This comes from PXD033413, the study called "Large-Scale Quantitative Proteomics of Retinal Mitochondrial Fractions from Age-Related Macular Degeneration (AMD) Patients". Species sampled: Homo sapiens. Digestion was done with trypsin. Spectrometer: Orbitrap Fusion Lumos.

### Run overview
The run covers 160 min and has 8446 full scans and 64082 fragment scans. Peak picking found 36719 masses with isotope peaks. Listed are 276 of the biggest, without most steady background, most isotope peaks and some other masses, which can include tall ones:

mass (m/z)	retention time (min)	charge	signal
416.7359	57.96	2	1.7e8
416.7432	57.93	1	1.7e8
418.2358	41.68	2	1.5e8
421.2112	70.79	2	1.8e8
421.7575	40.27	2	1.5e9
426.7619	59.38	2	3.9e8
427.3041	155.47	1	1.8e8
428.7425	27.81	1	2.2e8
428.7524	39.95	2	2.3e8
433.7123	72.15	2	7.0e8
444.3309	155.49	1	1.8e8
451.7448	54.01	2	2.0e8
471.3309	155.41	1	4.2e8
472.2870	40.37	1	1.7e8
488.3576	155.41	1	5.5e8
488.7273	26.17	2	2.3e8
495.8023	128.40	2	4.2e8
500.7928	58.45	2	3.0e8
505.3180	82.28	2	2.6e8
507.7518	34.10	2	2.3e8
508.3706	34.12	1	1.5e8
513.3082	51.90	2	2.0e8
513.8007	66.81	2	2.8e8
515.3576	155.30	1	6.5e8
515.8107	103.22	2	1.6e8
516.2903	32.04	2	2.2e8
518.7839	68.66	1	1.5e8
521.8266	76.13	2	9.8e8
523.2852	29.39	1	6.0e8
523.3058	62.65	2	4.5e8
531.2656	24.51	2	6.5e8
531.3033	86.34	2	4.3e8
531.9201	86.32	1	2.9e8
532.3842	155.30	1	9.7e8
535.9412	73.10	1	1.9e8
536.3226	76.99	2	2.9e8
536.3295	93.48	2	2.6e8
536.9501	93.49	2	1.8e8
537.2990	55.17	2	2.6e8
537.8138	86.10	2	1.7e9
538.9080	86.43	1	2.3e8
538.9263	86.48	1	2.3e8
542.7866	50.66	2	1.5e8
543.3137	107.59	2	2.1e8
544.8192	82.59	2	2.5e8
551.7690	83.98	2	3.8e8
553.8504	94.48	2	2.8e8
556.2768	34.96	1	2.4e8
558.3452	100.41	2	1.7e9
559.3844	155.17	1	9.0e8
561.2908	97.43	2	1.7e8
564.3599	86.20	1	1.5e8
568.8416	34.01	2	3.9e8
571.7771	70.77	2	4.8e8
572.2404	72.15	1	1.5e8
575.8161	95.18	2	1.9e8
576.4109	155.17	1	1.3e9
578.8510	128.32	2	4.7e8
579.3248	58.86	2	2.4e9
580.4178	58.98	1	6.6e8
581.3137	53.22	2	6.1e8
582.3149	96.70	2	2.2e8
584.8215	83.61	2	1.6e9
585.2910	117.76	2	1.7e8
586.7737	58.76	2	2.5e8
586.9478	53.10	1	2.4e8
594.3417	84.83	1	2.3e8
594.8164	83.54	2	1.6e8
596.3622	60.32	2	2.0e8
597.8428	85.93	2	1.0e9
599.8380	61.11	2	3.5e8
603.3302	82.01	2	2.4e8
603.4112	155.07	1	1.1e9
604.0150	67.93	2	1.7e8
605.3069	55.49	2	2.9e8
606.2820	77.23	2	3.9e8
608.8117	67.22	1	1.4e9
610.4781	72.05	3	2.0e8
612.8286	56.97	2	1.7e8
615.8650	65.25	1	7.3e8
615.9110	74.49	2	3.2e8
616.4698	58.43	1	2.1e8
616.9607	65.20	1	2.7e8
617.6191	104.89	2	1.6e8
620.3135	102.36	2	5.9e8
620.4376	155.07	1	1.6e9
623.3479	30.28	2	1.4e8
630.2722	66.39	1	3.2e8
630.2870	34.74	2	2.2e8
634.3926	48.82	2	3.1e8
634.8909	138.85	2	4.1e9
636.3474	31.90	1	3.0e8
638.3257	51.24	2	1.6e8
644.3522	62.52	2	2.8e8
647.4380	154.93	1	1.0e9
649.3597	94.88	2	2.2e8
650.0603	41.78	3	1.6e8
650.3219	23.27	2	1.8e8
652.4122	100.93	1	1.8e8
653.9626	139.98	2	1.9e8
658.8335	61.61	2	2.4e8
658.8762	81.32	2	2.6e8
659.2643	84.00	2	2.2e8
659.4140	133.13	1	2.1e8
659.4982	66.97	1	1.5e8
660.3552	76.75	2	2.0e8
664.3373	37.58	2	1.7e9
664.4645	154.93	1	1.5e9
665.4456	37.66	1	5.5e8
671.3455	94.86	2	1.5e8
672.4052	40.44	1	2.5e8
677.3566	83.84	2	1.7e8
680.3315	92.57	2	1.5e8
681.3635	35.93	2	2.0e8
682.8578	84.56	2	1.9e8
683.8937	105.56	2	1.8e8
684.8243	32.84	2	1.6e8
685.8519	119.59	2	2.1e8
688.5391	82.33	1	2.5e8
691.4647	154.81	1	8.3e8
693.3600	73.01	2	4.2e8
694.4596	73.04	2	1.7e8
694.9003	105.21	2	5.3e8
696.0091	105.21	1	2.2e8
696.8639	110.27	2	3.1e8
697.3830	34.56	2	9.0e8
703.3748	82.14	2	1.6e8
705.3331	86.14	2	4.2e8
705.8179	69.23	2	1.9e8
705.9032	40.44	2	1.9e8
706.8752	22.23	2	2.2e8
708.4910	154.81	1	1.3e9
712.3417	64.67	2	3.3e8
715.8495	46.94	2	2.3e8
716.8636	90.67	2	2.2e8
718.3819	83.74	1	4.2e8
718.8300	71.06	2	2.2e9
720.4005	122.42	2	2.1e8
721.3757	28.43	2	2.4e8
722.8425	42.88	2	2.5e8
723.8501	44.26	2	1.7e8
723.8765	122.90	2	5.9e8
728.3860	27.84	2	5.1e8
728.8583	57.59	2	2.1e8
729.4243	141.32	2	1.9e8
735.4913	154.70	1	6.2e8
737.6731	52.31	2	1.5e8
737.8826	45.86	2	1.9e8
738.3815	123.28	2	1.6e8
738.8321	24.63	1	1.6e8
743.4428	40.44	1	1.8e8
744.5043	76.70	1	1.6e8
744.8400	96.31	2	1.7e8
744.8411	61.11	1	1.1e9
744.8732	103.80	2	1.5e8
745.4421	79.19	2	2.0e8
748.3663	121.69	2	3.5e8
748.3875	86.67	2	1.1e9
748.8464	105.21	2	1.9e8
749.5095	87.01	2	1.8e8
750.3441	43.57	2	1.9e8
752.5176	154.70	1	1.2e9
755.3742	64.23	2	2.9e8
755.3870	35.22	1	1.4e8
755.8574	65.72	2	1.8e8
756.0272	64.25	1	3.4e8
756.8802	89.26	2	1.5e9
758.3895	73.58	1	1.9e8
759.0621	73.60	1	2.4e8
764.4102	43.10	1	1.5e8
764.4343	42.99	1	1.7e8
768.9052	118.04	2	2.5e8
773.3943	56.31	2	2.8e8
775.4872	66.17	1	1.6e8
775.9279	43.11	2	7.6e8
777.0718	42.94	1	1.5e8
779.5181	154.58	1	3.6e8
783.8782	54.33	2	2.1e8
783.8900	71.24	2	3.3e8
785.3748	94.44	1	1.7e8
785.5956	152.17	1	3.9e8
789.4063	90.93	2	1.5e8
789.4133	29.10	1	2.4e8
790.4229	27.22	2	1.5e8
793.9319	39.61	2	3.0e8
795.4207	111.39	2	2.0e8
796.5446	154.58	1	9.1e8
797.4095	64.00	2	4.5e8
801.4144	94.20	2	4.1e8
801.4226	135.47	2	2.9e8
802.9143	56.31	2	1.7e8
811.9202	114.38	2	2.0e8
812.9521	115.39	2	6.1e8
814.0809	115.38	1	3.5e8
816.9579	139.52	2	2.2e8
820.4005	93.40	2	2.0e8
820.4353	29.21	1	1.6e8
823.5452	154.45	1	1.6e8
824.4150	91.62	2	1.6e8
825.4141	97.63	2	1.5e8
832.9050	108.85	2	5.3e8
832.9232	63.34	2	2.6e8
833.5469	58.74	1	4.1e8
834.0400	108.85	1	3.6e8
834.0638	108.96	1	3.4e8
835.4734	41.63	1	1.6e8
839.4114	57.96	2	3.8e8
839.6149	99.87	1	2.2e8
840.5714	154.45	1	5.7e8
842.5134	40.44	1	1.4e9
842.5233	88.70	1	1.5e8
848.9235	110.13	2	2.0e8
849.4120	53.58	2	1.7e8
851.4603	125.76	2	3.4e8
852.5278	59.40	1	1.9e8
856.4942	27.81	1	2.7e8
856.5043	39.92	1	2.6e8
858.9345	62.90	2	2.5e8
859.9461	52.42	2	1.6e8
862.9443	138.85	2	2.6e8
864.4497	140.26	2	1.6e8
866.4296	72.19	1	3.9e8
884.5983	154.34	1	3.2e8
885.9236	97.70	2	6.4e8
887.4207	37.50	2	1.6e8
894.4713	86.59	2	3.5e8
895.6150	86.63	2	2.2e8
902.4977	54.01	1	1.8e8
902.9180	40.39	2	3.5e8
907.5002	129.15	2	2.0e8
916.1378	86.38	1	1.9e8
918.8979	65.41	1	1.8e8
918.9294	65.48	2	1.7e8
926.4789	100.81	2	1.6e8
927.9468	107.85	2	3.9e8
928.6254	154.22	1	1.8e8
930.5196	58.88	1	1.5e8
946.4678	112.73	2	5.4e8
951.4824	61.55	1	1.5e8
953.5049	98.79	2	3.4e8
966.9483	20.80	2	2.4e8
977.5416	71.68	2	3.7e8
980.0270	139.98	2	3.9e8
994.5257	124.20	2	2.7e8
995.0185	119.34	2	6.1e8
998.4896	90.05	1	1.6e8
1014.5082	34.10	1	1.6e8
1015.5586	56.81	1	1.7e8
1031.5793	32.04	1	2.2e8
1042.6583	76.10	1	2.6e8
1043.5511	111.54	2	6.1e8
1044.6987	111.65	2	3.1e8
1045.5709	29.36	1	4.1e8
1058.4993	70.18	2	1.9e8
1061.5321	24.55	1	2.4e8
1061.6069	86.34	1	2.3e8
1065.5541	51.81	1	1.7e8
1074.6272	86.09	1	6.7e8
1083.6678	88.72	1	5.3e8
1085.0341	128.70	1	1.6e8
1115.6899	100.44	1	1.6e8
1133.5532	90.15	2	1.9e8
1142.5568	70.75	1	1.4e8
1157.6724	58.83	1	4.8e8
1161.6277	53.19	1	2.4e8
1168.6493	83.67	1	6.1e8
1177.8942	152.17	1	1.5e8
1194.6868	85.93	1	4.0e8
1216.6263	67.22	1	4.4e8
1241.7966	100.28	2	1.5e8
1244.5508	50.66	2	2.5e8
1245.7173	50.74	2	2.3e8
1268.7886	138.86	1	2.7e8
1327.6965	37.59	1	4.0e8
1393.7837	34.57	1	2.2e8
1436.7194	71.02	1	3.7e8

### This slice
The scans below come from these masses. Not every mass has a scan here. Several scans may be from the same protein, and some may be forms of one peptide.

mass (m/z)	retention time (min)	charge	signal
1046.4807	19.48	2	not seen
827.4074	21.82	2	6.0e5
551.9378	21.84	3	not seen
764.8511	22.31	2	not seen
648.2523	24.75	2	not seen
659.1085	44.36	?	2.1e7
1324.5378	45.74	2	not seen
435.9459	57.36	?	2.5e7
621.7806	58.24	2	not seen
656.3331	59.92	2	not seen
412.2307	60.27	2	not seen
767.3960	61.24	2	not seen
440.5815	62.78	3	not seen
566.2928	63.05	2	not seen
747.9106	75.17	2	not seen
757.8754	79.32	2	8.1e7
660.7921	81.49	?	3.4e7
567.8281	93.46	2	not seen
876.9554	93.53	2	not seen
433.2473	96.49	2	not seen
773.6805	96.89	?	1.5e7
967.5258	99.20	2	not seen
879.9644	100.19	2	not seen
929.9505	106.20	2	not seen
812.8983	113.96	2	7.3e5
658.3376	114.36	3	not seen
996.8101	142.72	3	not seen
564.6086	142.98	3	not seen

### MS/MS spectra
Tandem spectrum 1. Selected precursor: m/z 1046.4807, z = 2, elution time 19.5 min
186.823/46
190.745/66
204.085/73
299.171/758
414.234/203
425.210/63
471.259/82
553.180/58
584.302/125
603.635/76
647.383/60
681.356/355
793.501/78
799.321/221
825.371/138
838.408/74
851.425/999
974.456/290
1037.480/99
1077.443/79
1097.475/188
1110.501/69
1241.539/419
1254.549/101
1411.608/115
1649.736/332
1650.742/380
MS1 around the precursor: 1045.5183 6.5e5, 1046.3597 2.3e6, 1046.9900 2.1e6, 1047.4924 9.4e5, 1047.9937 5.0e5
Interpretation: GSP(+15.99)GKP(+15.99)GPQGSSGDP(+15.99)GPP(+15.99)GPP(+15.99)GK, 0.35; another sequence or form, 0.65
From: Collectin-12 (COLEC12, Q5KU26), if the peptide is right
Peak labels:
y9: 851.43
y3-H2O: 299.17
b14: 1241.54
y18+i: 1650.74
y7: 681.36
y18: 1649.74
y21²⁺: 974.46
y4: 414.23
y18²⁺: 825.37
y6: 584.30
b16: 1411.61
y14: 1254.55
prec-H2O²⁺: 1037.48
y5: 471.26
b9: 838.41
y12: 1110.50
b5-H2O: 425.21

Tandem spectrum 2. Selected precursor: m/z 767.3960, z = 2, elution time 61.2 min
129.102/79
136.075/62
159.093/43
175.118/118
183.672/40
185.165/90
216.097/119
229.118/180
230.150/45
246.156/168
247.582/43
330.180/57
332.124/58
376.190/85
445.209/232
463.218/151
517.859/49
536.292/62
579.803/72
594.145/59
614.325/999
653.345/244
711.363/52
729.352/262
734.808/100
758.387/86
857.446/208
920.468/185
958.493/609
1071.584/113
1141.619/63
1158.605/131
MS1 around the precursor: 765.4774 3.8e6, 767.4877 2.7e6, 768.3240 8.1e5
Interpretation: LDFSITKDPAAEAR, 0.99
From: Dolichyl-diphosphooligosaccharide--protein glycosyltransferase subunit 1 (RPN1, P04843)
Peak labels:
y6: 614.33
y9: 958.49
y7: 729.35
y12²⁺: 653.35
b4-H2O: 445.21
y8: 857.45
b8: 920.47
b2: 229.12
y2: 246.16
b4: 463.22
y11: 1158.61
y1: 175.12
y10: 1071.58
prec-H2O²⁺: 758.39
b3: 376.19
y11²⁺: 579.80
y10²⁺: 536.29
int. TK: 230.15

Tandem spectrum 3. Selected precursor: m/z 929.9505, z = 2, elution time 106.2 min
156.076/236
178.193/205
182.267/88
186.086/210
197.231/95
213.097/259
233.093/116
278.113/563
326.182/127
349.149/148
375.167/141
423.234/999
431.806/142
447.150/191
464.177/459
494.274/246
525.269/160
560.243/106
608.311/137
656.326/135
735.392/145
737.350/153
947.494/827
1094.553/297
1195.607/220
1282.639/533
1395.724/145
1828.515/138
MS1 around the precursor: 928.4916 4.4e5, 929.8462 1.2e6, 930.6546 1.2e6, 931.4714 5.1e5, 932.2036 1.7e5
Interpretation: not identified

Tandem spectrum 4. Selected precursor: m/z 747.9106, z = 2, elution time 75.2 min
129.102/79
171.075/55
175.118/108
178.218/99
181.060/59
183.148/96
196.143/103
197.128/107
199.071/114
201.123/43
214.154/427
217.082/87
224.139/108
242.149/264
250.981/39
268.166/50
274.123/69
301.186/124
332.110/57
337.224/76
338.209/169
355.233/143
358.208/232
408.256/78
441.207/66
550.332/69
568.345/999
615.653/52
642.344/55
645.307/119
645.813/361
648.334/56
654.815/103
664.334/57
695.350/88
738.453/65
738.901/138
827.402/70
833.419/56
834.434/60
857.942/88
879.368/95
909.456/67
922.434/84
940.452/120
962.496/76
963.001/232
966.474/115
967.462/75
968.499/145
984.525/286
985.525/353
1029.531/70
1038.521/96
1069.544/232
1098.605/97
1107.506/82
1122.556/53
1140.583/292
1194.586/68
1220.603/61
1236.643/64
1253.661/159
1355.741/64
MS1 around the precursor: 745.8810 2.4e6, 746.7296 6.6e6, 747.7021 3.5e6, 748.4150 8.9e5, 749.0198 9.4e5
Interpretation: QLIATDDAVPLGPGK, 0.99
From: Bridge-like lipid transfer protein family member 2 (BLTP2, Q14667)
Peak labels:
y6: 568.35
a2: 214.15
y12: 1140.58
b2: 242.15
y11: 1069.54
y4: 358.21
b3-NH3: 338.21
y13: 1253.66
y10: 968.50
b3: 355.23
prec-H2O²⁺: 738.90
y3: 301.19
int. TD-H2O: 199.07
b2-H2O: 224.14
int. VP: 197.13
int. TD: 217.08
y1-H2O: 129.10
b4-H2O: 408.26
b3-H2O: 337.22
b9-H2O: 909.46
y8: 738.45
y13-NH3: 1236.64
int. TDD: 332.11
b6: 642.34
int. AVP: 268.17

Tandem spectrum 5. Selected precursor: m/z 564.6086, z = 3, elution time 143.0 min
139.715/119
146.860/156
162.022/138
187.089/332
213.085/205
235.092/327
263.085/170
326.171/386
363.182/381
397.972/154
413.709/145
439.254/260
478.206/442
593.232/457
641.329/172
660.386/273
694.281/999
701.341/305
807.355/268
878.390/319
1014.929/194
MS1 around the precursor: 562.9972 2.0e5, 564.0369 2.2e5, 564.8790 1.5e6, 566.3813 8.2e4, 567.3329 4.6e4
Interpretation: MMPDILLALTDDMGR, 0.99
From: Lecithin retinol acyltransferase (LRAT, O95237)
Peak labels:
y6: 694.28
y5: 593.23
y4: 478.21
int. PDI: 326.17
y3: 363.18
a2: 235.09
y8: 878.39
b6: 701.34
y7: 807.36
int. PDIL: 439.25
int. PD: 213.09
b2: 263.09

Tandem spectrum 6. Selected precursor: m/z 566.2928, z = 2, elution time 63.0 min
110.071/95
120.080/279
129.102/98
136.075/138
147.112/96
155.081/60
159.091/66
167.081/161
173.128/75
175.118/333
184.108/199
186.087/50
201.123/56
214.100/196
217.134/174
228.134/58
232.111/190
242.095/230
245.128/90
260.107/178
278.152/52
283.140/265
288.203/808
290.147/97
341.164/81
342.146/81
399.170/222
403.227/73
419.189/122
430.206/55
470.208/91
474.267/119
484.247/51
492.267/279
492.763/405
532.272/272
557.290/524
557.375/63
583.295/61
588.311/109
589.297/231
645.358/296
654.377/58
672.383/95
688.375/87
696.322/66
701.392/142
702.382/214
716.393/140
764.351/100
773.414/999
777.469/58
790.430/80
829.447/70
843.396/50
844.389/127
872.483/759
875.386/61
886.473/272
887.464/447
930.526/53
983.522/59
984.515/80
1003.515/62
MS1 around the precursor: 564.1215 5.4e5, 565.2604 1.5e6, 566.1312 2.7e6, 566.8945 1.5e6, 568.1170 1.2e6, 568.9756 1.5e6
Interpretation: QMVGALLEDR, 0.99
From: ER membrane protein complex subunit 9 (EMC9, Q9Y3B6)
Peak labels:
y7: 773.41
y8: 872.48
prec-H2O²⁺: 557.29
y1: 175.12
y5: 645.36
y4: 532.27
b2-H2O: 242.10
b4-NH3: 399.17
a2: 232.11
b2: 260.11
y6: 716.39
y3: 419.19
y2: 290.15
b5-NH3: 470.21
b3-H2O: 341.16
b3-NH3: 342.15
y9: 1003.52
b6-NH3: 583.30
int. VGA: 228.13

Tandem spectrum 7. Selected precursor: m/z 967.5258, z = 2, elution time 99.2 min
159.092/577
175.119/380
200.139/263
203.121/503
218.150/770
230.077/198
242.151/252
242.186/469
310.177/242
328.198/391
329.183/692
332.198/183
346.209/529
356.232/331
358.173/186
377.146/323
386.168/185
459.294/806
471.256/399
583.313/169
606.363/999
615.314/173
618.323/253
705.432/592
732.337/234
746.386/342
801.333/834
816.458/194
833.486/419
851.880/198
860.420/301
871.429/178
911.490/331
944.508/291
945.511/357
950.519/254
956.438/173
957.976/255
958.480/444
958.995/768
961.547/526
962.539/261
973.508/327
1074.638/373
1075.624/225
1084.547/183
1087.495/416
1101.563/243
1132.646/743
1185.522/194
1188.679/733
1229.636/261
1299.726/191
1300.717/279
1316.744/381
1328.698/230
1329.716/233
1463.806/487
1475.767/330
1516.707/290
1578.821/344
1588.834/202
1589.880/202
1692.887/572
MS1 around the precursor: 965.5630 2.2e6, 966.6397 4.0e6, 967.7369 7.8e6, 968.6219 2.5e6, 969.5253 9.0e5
Interpretation: IKNDFQNLQQVFLQAK, 0.99
From: Collectin-12 (COLEC12, Q5KU26)
Peak labels:
y5: 606.36
y4: 459.29
y2: 218.15
y10: 1188.68
y3-NH3: 329.18
y6: 705.43
y14: 1692.89
y3: 346.21
y8: 961.55
y12: 1463.81
b2: 242.19
y7: 833.49
b4: 471.26
y3-H2O: 328.20
y11: 1316.74
y9: 1074.64
a8: 945.51
y13: 1578.82
b6: 746.39
b3: 356.23
b12: 1475.77
b8: 973.51
int. NDF: 377.15
b7: 860.42
y8-NH3: 944.51
y2-H2O: 200.14
b10: 1229.64
b5: 618.32
int. LQ: 242.15
b9: 1101.56
b11: 1328.70
b13: 1588.83
int. ND: 230.08
y7-NH3: 816.46
y11-NH3: 1299.73
int. KND: 358.17
b9-NH3: 1084.55
b10²⁺: 615.31

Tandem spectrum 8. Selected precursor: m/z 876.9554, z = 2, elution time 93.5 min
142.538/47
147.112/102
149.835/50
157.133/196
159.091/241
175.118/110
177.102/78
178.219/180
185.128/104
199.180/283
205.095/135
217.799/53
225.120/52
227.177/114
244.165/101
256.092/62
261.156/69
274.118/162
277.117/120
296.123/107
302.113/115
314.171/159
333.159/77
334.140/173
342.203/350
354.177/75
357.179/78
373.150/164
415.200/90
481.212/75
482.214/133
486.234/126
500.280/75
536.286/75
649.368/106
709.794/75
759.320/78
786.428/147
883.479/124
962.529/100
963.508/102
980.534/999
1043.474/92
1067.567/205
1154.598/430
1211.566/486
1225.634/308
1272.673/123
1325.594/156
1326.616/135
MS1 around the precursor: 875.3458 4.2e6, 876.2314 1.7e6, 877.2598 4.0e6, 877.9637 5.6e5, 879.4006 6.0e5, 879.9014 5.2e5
Interpretation: LLDWASSPPHLQFNK, 0.99
From: Progestin and adipoQ receptor family member 4 (PAQR4, Q8N4S7)
Peak labels:
y8: 980.53
y10: 1154.60
b3: 342.20
y11: 1225.63
a2: 199.18
W immonium: 159.09
y9: 1067.57
int. DWA: 373.15
int. DW-CO: 274.12
y6: 786.43
int. LDWA: 486.23
y7: 883.48
int. DW: 302.11
b2: 227.18
y5: 649.37
y8-NH3: 963.51
y1: 147.11
int. LDW: 415.20
y4: 536.29
y2: 261.16

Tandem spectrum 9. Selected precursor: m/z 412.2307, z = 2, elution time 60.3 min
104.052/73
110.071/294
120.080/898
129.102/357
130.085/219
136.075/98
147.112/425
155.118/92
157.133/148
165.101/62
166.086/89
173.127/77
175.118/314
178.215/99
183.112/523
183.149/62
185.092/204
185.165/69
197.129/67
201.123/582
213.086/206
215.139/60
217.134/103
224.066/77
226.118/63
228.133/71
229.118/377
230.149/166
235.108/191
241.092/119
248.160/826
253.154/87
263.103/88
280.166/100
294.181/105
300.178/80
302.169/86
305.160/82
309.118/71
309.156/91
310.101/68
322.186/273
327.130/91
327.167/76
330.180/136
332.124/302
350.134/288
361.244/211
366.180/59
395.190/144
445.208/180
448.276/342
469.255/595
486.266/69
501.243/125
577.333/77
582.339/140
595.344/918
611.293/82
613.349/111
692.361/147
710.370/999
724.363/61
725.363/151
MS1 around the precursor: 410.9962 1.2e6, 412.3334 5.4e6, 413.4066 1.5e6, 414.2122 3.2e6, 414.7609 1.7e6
Relative to scan 2, the neutral mass is about 710.33 Da lighter. The peaks in common include that scan's b2. Shifted by that mass: that scan's y8 to 147.11 (y1 here), y9 to 248.16 (y2 here), y10 to 361.24 (y3 here), y11 to 448.28 (y4 here).
Interpretation: LDFSITK, 0.99
From: Dolichyl-diphosphooligosaccharide--protein glycosyltransferase subunit 1 (RPN1, P04843)
Peak labels:
y6: 710.37
y5: 595.34
F immonium: 120.08
y2: 248.16
a2: 201.12
y1: 147.11
b2: 229.12
y1-H2O: 129.10
y4: 448.28
int. DFS-H2O: 332.12
int. DFS: 350.13
y1-NH3: 130.09
y3: 361.24
int. FS: 235.11
b4-H2O: 445.21
y2-H2O: 230.15
y6-H2O: 692.36
int. DF: 263.10
int. SIT: 302.17
y5-H2O: 577.33
int. IT-H2O: 197.13
int. IT: 215.14

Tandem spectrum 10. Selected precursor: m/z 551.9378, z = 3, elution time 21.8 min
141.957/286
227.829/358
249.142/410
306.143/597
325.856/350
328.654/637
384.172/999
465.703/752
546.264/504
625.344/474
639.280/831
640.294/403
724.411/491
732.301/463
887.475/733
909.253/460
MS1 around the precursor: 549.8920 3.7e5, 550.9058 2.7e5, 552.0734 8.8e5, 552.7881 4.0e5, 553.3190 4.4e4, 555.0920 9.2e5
Interpretation: RQGC(+57.02)HQYVIHNNK, 0.90
From: Insulin receptor (INSR, P06213)
Peak labels:
b6²⁺: 384.17
b5: 639.28
b7²⁺: 465.70
y7: 887.48
prec-NH3³⁺: 546.26
y6: 724.41
y5: 625.34

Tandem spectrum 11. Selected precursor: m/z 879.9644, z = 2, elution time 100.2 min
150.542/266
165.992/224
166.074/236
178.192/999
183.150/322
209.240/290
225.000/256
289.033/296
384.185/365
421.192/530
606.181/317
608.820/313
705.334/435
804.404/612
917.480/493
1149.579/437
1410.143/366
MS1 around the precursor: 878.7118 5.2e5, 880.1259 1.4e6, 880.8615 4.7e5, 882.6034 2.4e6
Interpretation: IPTGQLTMIVGQVGC(+57.02)GK, 0.90
From: ATP-binding cassette sub-family C member 9 (ABCC9, O60706)
Peak labels:
y8: 804.40
y4: 421.19
y9: 917.48
y11: 1149.58
y7: 705.33
int. PTGQ: 384.19
a2: 183.15

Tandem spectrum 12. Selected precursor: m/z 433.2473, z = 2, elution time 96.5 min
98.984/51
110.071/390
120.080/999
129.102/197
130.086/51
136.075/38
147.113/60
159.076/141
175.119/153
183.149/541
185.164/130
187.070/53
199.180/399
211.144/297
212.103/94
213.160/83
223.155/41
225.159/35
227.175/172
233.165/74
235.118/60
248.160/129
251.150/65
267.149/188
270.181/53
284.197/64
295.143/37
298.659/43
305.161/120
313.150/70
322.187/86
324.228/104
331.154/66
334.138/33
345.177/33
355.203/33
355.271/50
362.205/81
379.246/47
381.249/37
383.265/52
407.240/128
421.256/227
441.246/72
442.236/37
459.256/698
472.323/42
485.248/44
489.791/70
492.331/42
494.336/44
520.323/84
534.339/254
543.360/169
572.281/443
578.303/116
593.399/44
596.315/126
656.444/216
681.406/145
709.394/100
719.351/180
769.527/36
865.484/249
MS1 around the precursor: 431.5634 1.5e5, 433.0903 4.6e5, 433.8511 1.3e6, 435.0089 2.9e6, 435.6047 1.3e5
Interpretation: not identified

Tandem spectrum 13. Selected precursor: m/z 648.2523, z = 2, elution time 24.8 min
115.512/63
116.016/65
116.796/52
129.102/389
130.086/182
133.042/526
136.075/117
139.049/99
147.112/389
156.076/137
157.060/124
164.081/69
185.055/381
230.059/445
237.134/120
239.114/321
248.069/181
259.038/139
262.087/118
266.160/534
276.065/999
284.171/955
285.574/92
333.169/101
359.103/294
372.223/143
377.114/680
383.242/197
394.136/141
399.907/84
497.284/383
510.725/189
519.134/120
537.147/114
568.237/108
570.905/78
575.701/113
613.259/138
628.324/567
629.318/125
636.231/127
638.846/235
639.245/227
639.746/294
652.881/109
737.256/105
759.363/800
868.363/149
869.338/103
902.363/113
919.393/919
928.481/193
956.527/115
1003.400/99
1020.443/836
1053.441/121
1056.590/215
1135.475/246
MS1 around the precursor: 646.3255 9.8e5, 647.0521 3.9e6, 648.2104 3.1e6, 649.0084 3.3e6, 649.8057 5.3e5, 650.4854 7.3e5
Interpretation: C(+57.02)DTC(+57.02)MMNVHK, 0.99
From: Protein kinase C beta type (PRKCB, P05771)
Peak labels:
b2: 276.07
y2: 284.17
y7: 919.39
y8: 1020.44
y6: 759.36
b3: 377.11
y5: 628.32
y2-H2O: 266.16
a1: 133.04
y1-H2O: 129.10
y1: 147.11
y4: 497.28
prec-NH3²⁺: 639.75
b3-H2O: 359.10
y9: 1135.48
prec-H2O²⁺: 639.25
y3: 383.24
y8²⁺: 510.73
y1-NH3: 130.09
a2: 248.07
int. VH: 237.13
b4-H2O: 519.13
int. TC(+57.02): 262.09
b4: 537.15
y7-NH3: 902.36
y9²⁺: 568.24

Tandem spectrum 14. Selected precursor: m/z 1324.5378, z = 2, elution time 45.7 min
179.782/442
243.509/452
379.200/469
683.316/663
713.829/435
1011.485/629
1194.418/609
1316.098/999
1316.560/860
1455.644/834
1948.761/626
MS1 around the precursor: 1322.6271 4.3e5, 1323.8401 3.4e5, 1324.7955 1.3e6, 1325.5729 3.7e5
Interpretation: TC(+57.02)GDIDEC(+57.02)KDPDAC(+57.02)SQIC(+57.02)VNYK, 0.60; another sequence or form, 0.40
From: Low-density lipoprotein receptor-related protein 8 (LRP8, Q14114), if the peptide is right
Peak labels:
y5: 683.32
y8: 1011.49
b17-NH3: 1948.76
b10: 1194.42

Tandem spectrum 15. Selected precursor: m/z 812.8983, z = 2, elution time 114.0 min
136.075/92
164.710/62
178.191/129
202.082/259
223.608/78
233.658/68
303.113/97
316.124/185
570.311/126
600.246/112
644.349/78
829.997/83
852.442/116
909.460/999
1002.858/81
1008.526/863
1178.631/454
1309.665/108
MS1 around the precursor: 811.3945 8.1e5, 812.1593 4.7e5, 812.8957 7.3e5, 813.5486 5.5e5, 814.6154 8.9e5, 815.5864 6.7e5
Interpretation: SNNMGIVGGFTQMIR, 0.90
From: Mitochondrial adenyl nucleotide antiporter SLC25A25 (SLC25A25, Q6KCM7)
Peak labels:
y8: 909.46
y9: 1008.53
y11: 1178.63
b2: 202.08
b3: 316.12
y7: 852.44
b6-NH3: 600.25
y12: 1309.67
int. NMG: 303.11

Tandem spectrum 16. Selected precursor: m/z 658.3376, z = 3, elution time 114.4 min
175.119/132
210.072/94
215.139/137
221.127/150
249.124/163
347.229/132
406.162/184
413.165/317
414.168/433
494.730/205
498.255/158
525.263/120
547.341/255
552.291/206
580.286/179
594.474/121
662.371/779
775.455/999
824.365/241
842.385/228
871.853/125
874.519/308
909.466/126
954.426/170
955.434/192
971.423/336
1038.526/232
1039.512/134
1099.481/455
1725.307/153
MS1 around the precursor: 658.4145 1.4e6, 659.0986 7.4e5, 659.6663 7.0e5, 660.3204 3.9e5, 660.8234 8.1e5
Interpretation: FVD(-18.01)HVFDEQVIDSLTVK, 0.75; FVDHVFD(-18.01)EQVIDSLTVK, 0.05; another sequence or form, 0.20
From: Dolichyl-diphosphooligosaccharide--protein glycosyltransferase subunit 1 (RPN1, P04843)
Peak labels for the first candidate:
y7: 775.46
y6: 662.37
b9: 1099.48
b8: 971.42
y8: 874.52
y5: 547.34
b7-H2O: 824.37
b7: 842.39
a5: 552.29
b5: 580.29
int. LT: 215.14
y3: 347.23

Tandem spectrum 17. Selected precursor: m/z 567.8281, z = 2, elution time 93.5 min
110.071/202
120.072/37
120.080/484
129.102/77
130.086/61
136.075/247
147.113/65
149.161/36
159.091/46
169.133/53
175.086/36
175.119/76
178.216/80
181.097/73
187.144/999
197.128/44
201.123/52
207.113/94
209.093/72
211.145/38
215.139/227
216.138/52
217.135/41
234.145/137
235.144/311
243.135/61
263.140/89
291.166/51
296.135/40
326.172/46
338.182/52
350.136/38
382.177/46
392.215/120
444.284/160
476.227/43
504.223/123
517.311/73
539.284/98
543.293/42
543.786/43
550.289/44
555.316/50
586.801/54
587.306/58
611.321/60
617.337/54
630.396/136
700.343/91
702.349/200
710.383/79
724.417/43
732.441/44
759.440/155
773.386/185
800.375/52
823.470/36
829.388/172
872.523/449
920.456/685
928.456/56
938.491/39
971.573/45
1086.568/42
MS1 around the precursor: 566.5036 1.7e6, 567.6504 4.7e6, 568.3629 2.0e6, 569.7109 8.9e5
Interpretation: YVLELLQTR, 0.99
From: Transmembrane protein 53 (TMEM53, Q6P2H8)
Peak labels:
y7: 872.52
a2: 235.14
Y immonium: 136.08
y6: 759.44
y5: 630.40
b2: 263.14
y1: 175.12
y4: 517.31
Likely interfering peptide: TIFAYFTGSK (2+, m/z 567.79): y1 147.11, b2 215.14, y2 234.15, y3 291.17, y4 392.22, y5 539.28, y6 702.35, y7 773.39, y8 920.46

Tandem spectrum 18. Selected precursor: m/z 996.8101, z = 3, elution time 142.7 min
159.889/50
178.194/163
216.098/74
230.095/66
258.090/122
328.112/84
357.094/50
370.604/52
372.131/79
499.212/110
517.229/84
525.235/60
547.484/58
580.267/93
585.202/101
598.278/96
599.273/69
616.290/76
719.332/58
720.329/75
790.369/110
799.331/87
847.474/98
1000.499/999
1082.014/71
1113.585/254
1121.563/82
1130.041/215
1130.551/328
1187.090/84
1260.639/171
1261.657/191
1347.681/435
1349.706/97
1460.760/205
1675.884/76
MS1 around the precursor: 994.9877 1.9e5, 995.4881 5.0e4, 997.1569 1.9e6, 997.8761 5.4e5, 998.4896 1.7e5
Interpretation: ATENTVNPC(+57.02)PDDTLISFLPLAHMFER, 0.90
From: Long-chain-fatty-acid--CoA ligase 1 (ACSL1, P33121)
Peak labels:
y8: 1000.50
y11: 1347.68
y19²⁺+i: 1130.55
y9: 1113.59
y19²⁺: 1130.04
y12: 1460.76
y10: 1260.64
int. PC(+57.02): 258.09
b5-H2O: 499.21
y6: 790.37
b6-H2O: 598.28
y20²⁺: 1187.09
int. PDD: 328.11
b5: 517.23
int. NPC(+57.02): 372.13
b6: 616.29
int. NT: 216.10
b6-NH3: 599.27
int. PC(+57.02)-CO: 230.10
y5: 719.33

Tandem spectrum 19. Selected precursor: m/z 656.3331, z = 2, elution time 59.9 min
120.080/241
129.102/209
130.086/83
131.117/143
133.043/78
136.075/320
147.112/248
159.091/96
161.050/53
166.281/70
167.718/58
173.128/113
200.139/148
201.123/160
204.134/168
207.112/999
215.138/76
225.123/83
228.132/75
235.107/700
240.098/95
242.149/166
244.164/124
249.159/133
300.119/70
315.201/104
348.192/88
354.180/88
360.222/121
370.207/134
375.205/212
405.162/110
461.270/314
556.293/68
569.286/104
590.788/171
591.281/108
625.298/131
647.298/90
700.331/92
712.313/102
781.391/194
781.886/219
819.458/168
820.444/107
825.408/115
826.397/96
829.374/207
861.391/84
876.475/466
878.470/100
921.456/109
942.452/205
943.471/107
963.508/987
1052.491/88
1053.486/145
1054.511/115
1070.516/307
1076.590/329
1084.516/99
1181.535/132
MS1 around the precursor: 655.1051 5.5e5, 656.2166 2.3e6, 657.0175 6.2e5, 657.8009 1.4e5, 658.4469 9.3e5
Interpretation: IQQIEMSTSFK, 0.99
From: Membrane-bound glycerophospholipid O-acyltransferase 2 (MBOAT2, Q6ZWT7)
Peak labels:
y9: 1070.52
y1: 147.11
F immonium: 120.08
y1-H2O: 129.10
y7: 829.37
y8: 942.45
y10-H2O²⁺: 590.79
b2: 242.15
y9-NH3: 1053.49
b3: 370.21
y10-NH3²⁺: 591.28
y5: 569.29
y6: 700.33
b2-NH3: 225.12
y1-NH3: 130.09
Likely interfering peptide: SFISGGSTITGVGK (2+, m/z 655.85): y2 204.13, b2 235.11, b3 348.19, y4 360.22, y5 461.27, y9 819.46, y10 876.48, y11 963.51, y12 1076.59

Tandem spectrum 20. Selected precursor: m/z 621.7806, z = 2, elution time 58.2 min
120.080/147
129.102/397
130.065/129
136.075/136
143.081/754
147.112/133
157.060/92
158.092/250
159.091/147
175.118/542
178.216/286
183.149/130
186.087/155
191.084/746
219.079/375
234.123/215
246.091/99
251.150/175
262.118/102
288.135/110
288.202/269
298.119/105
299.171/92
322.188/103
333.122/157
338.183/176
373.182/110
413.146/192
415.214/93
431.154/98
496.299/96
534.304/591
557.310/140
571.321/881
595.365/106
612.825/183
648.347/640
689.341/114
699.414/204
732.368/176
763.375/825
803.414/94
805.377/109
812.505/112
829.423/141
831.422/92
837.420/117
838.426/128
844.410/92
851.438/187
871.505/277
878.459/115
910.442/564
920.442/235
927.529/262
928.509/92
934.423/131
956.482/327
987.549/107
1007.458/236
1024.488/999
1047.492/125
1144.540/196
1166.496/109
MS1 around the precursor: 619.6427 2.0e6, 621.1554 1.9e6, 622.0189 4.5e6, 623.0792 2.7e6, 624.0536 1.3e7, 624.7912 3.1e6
Interpretation: SMNFDNPVYR, 0.99
From: Low-density lipoprotein receptor-related protein 8 (LRP8, Q14114)
Peak labels:
y8: 1024.49
y6: 763.38
a2: 191.08
y5: 648.35
y4: 534.30
y7: 910.44
y1: 175.12
b2: 219.08
y1-NH3: 158.09
y8-NH3: 1007.46
int. NF-CO: 234.12
y2: 338.18
b3: 333.12
F immonium: 120.08
Y immonium: 136.08
y6-H2O²⁺: 373.18
int. NF: 262.12
int. MN: 246.09

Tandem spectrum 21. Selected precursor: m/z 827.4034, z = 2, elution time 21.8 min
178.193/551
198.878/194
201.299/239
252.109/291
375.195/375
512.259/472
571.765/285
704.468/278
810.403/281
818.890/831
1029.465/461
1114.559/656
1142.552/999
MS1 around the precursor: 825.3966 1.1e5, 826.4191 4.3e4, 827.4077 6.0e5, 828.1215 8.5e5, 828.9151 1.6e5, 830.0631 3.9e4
Interpretation: RQGC(+57.02)HQYVIHNNK, 0.90
From: Insulin receptor (INSR, P06213)
Peak labels:
b9: 1142.55
prec-NH3²⁺: 818.89
a9: 1114.56
y4: 512.26
b8: 1029.47
y3: 375.20
int. HN: 252.11

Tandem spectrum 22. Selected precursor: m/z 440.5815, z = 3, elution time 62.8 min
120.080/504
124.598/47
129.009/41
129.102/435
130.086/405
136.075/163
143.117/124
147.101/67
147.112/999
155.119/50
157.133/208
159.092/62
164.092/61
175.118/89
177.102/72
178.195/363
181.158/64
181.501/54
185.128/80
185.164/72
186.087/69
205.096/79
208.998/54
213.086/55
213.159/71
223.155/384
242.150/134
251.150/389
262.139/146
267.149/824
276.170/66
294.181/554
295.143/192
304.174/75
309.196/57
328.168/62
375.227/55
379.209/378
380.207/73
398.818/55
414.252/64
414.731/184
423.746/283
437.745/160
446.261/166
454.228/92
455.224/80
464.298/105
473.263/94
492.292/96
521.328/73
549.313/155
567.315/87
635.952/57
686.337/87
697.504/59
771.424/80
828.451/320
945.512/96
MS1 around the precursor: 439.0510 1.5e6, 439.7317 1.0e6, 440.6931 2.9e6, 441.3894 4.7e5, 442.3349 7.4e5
Interpretation: KFREELAALDK, 0.99
From: Polyunsaturated fatty acid lipoxygenase ALOX15 (ALOX15, P16050)
Peak labels:
y1: 147.11
F immonium: 120.08
y1-H2O: 129.10
y1-NH3: 130.09
y4: 446.26
b7²⁺: 437.75
y2: 262.14
b8: 945.51
b8²⁺: 473.26
b2: 276.17
y3: 375.23

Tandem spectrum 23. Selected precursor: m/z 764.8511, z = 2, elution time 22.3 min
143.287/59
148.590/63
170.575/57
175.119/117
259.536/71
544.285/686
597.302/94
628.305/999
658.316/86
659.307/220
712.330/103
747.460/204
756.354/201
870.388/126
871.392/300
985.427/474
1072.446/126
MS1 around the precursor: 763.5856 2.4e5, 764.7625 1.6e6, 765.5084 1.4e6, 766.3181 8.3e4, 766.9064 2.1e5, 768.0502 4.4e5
Interpretation: GTDVREPDDSPQGR, 0.90
From: C-type mannose receptor 2 (MRC2, Q9UBG0)
Peak labels:
y11²⁺: 628.31
y5: 544.29
b9: 985.43
y8: 871.39
y6: 659.31
b10: 1072.45
b8: 870.39
y1: 175.12
b6: 658.32

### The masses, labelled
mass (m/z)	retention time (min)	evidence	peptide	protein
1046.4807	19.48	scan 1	GSP(+15.99)GKP(+15.99)GPQGSSGDP(+15.99)GPP(+15.99)GPP(+15.99)GK (only a guess)	COLEC12, if the peptide is right
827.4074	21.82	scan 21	RQGC(+57.02)HQYVIHNNK	INSR
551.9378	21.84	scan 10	RQGC(+57.02)HQYVIHNNK	INSR
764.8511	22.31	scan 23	GTDVREPDDSPQGR	MRC2
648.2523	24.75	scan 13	C(+57.02)DTC(+57.02)MMNVHK	PRKCB
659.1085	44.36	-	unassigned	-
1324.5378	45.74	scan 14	TC(+57.02)GDIDEC(+57.02)KDPDAC(+57.02)SQIC(+57.02)VNYK (uncertain)	LRP8, if the peptide is right
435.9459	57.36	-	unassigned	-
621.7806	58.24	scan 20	SMNFDNPVYR	LRP8
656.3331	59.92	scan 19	IQQIEMSTSFK	MBOAT2
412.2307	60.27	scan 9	LDFSITK	RPN1
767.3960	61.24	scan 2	LDFSITKDPAAEAR	RPN1
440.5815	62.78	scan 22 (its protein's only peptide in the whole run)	KFREELAALDK	ALOX15 (rests on one peptide)
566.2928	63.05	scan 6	QMVGALLEDR	EMC9
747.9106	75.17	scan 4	QLIATDDAVPLGPGK	BLTP2
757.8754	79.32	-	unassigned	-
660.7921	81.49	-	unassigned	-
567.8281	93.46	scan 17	YVLELLQTR	TMEM53
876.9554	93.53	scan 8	LLDWASSPPHLQFNK	PAQR4
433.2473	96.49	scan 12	unassigned	-
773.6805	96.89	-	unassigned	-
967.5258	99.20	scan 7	IKNDFQNLQQVFLQAK	COLEC12
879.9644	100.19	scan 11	IPTGQLTMIVGQVGC(+57.02)GK	ABCC9
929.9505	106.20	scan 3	unassigned	-
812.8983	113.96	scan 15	SNNMGIVGGFTQMIR	SLC25A25
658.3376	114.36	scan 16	FVD(-18.01)HVFDEQVIDSLTVK (site uncertain)	RPN1
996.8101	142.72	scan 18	ATENTVNPC(+57.02)PDDTLISFLPLAHMFER	ACSL1
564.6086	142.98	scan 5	MMPDILLALTDDMGR	LRAT

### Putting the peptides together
- Scans 2, 9 and 16: 3 peptides of Dolichyl-diphosphooligosaccharide--protein glycosyltransferase subunit 1 (RPN1, P04843). These scans cover residues 355-371 and 459-472 of its 607 residues.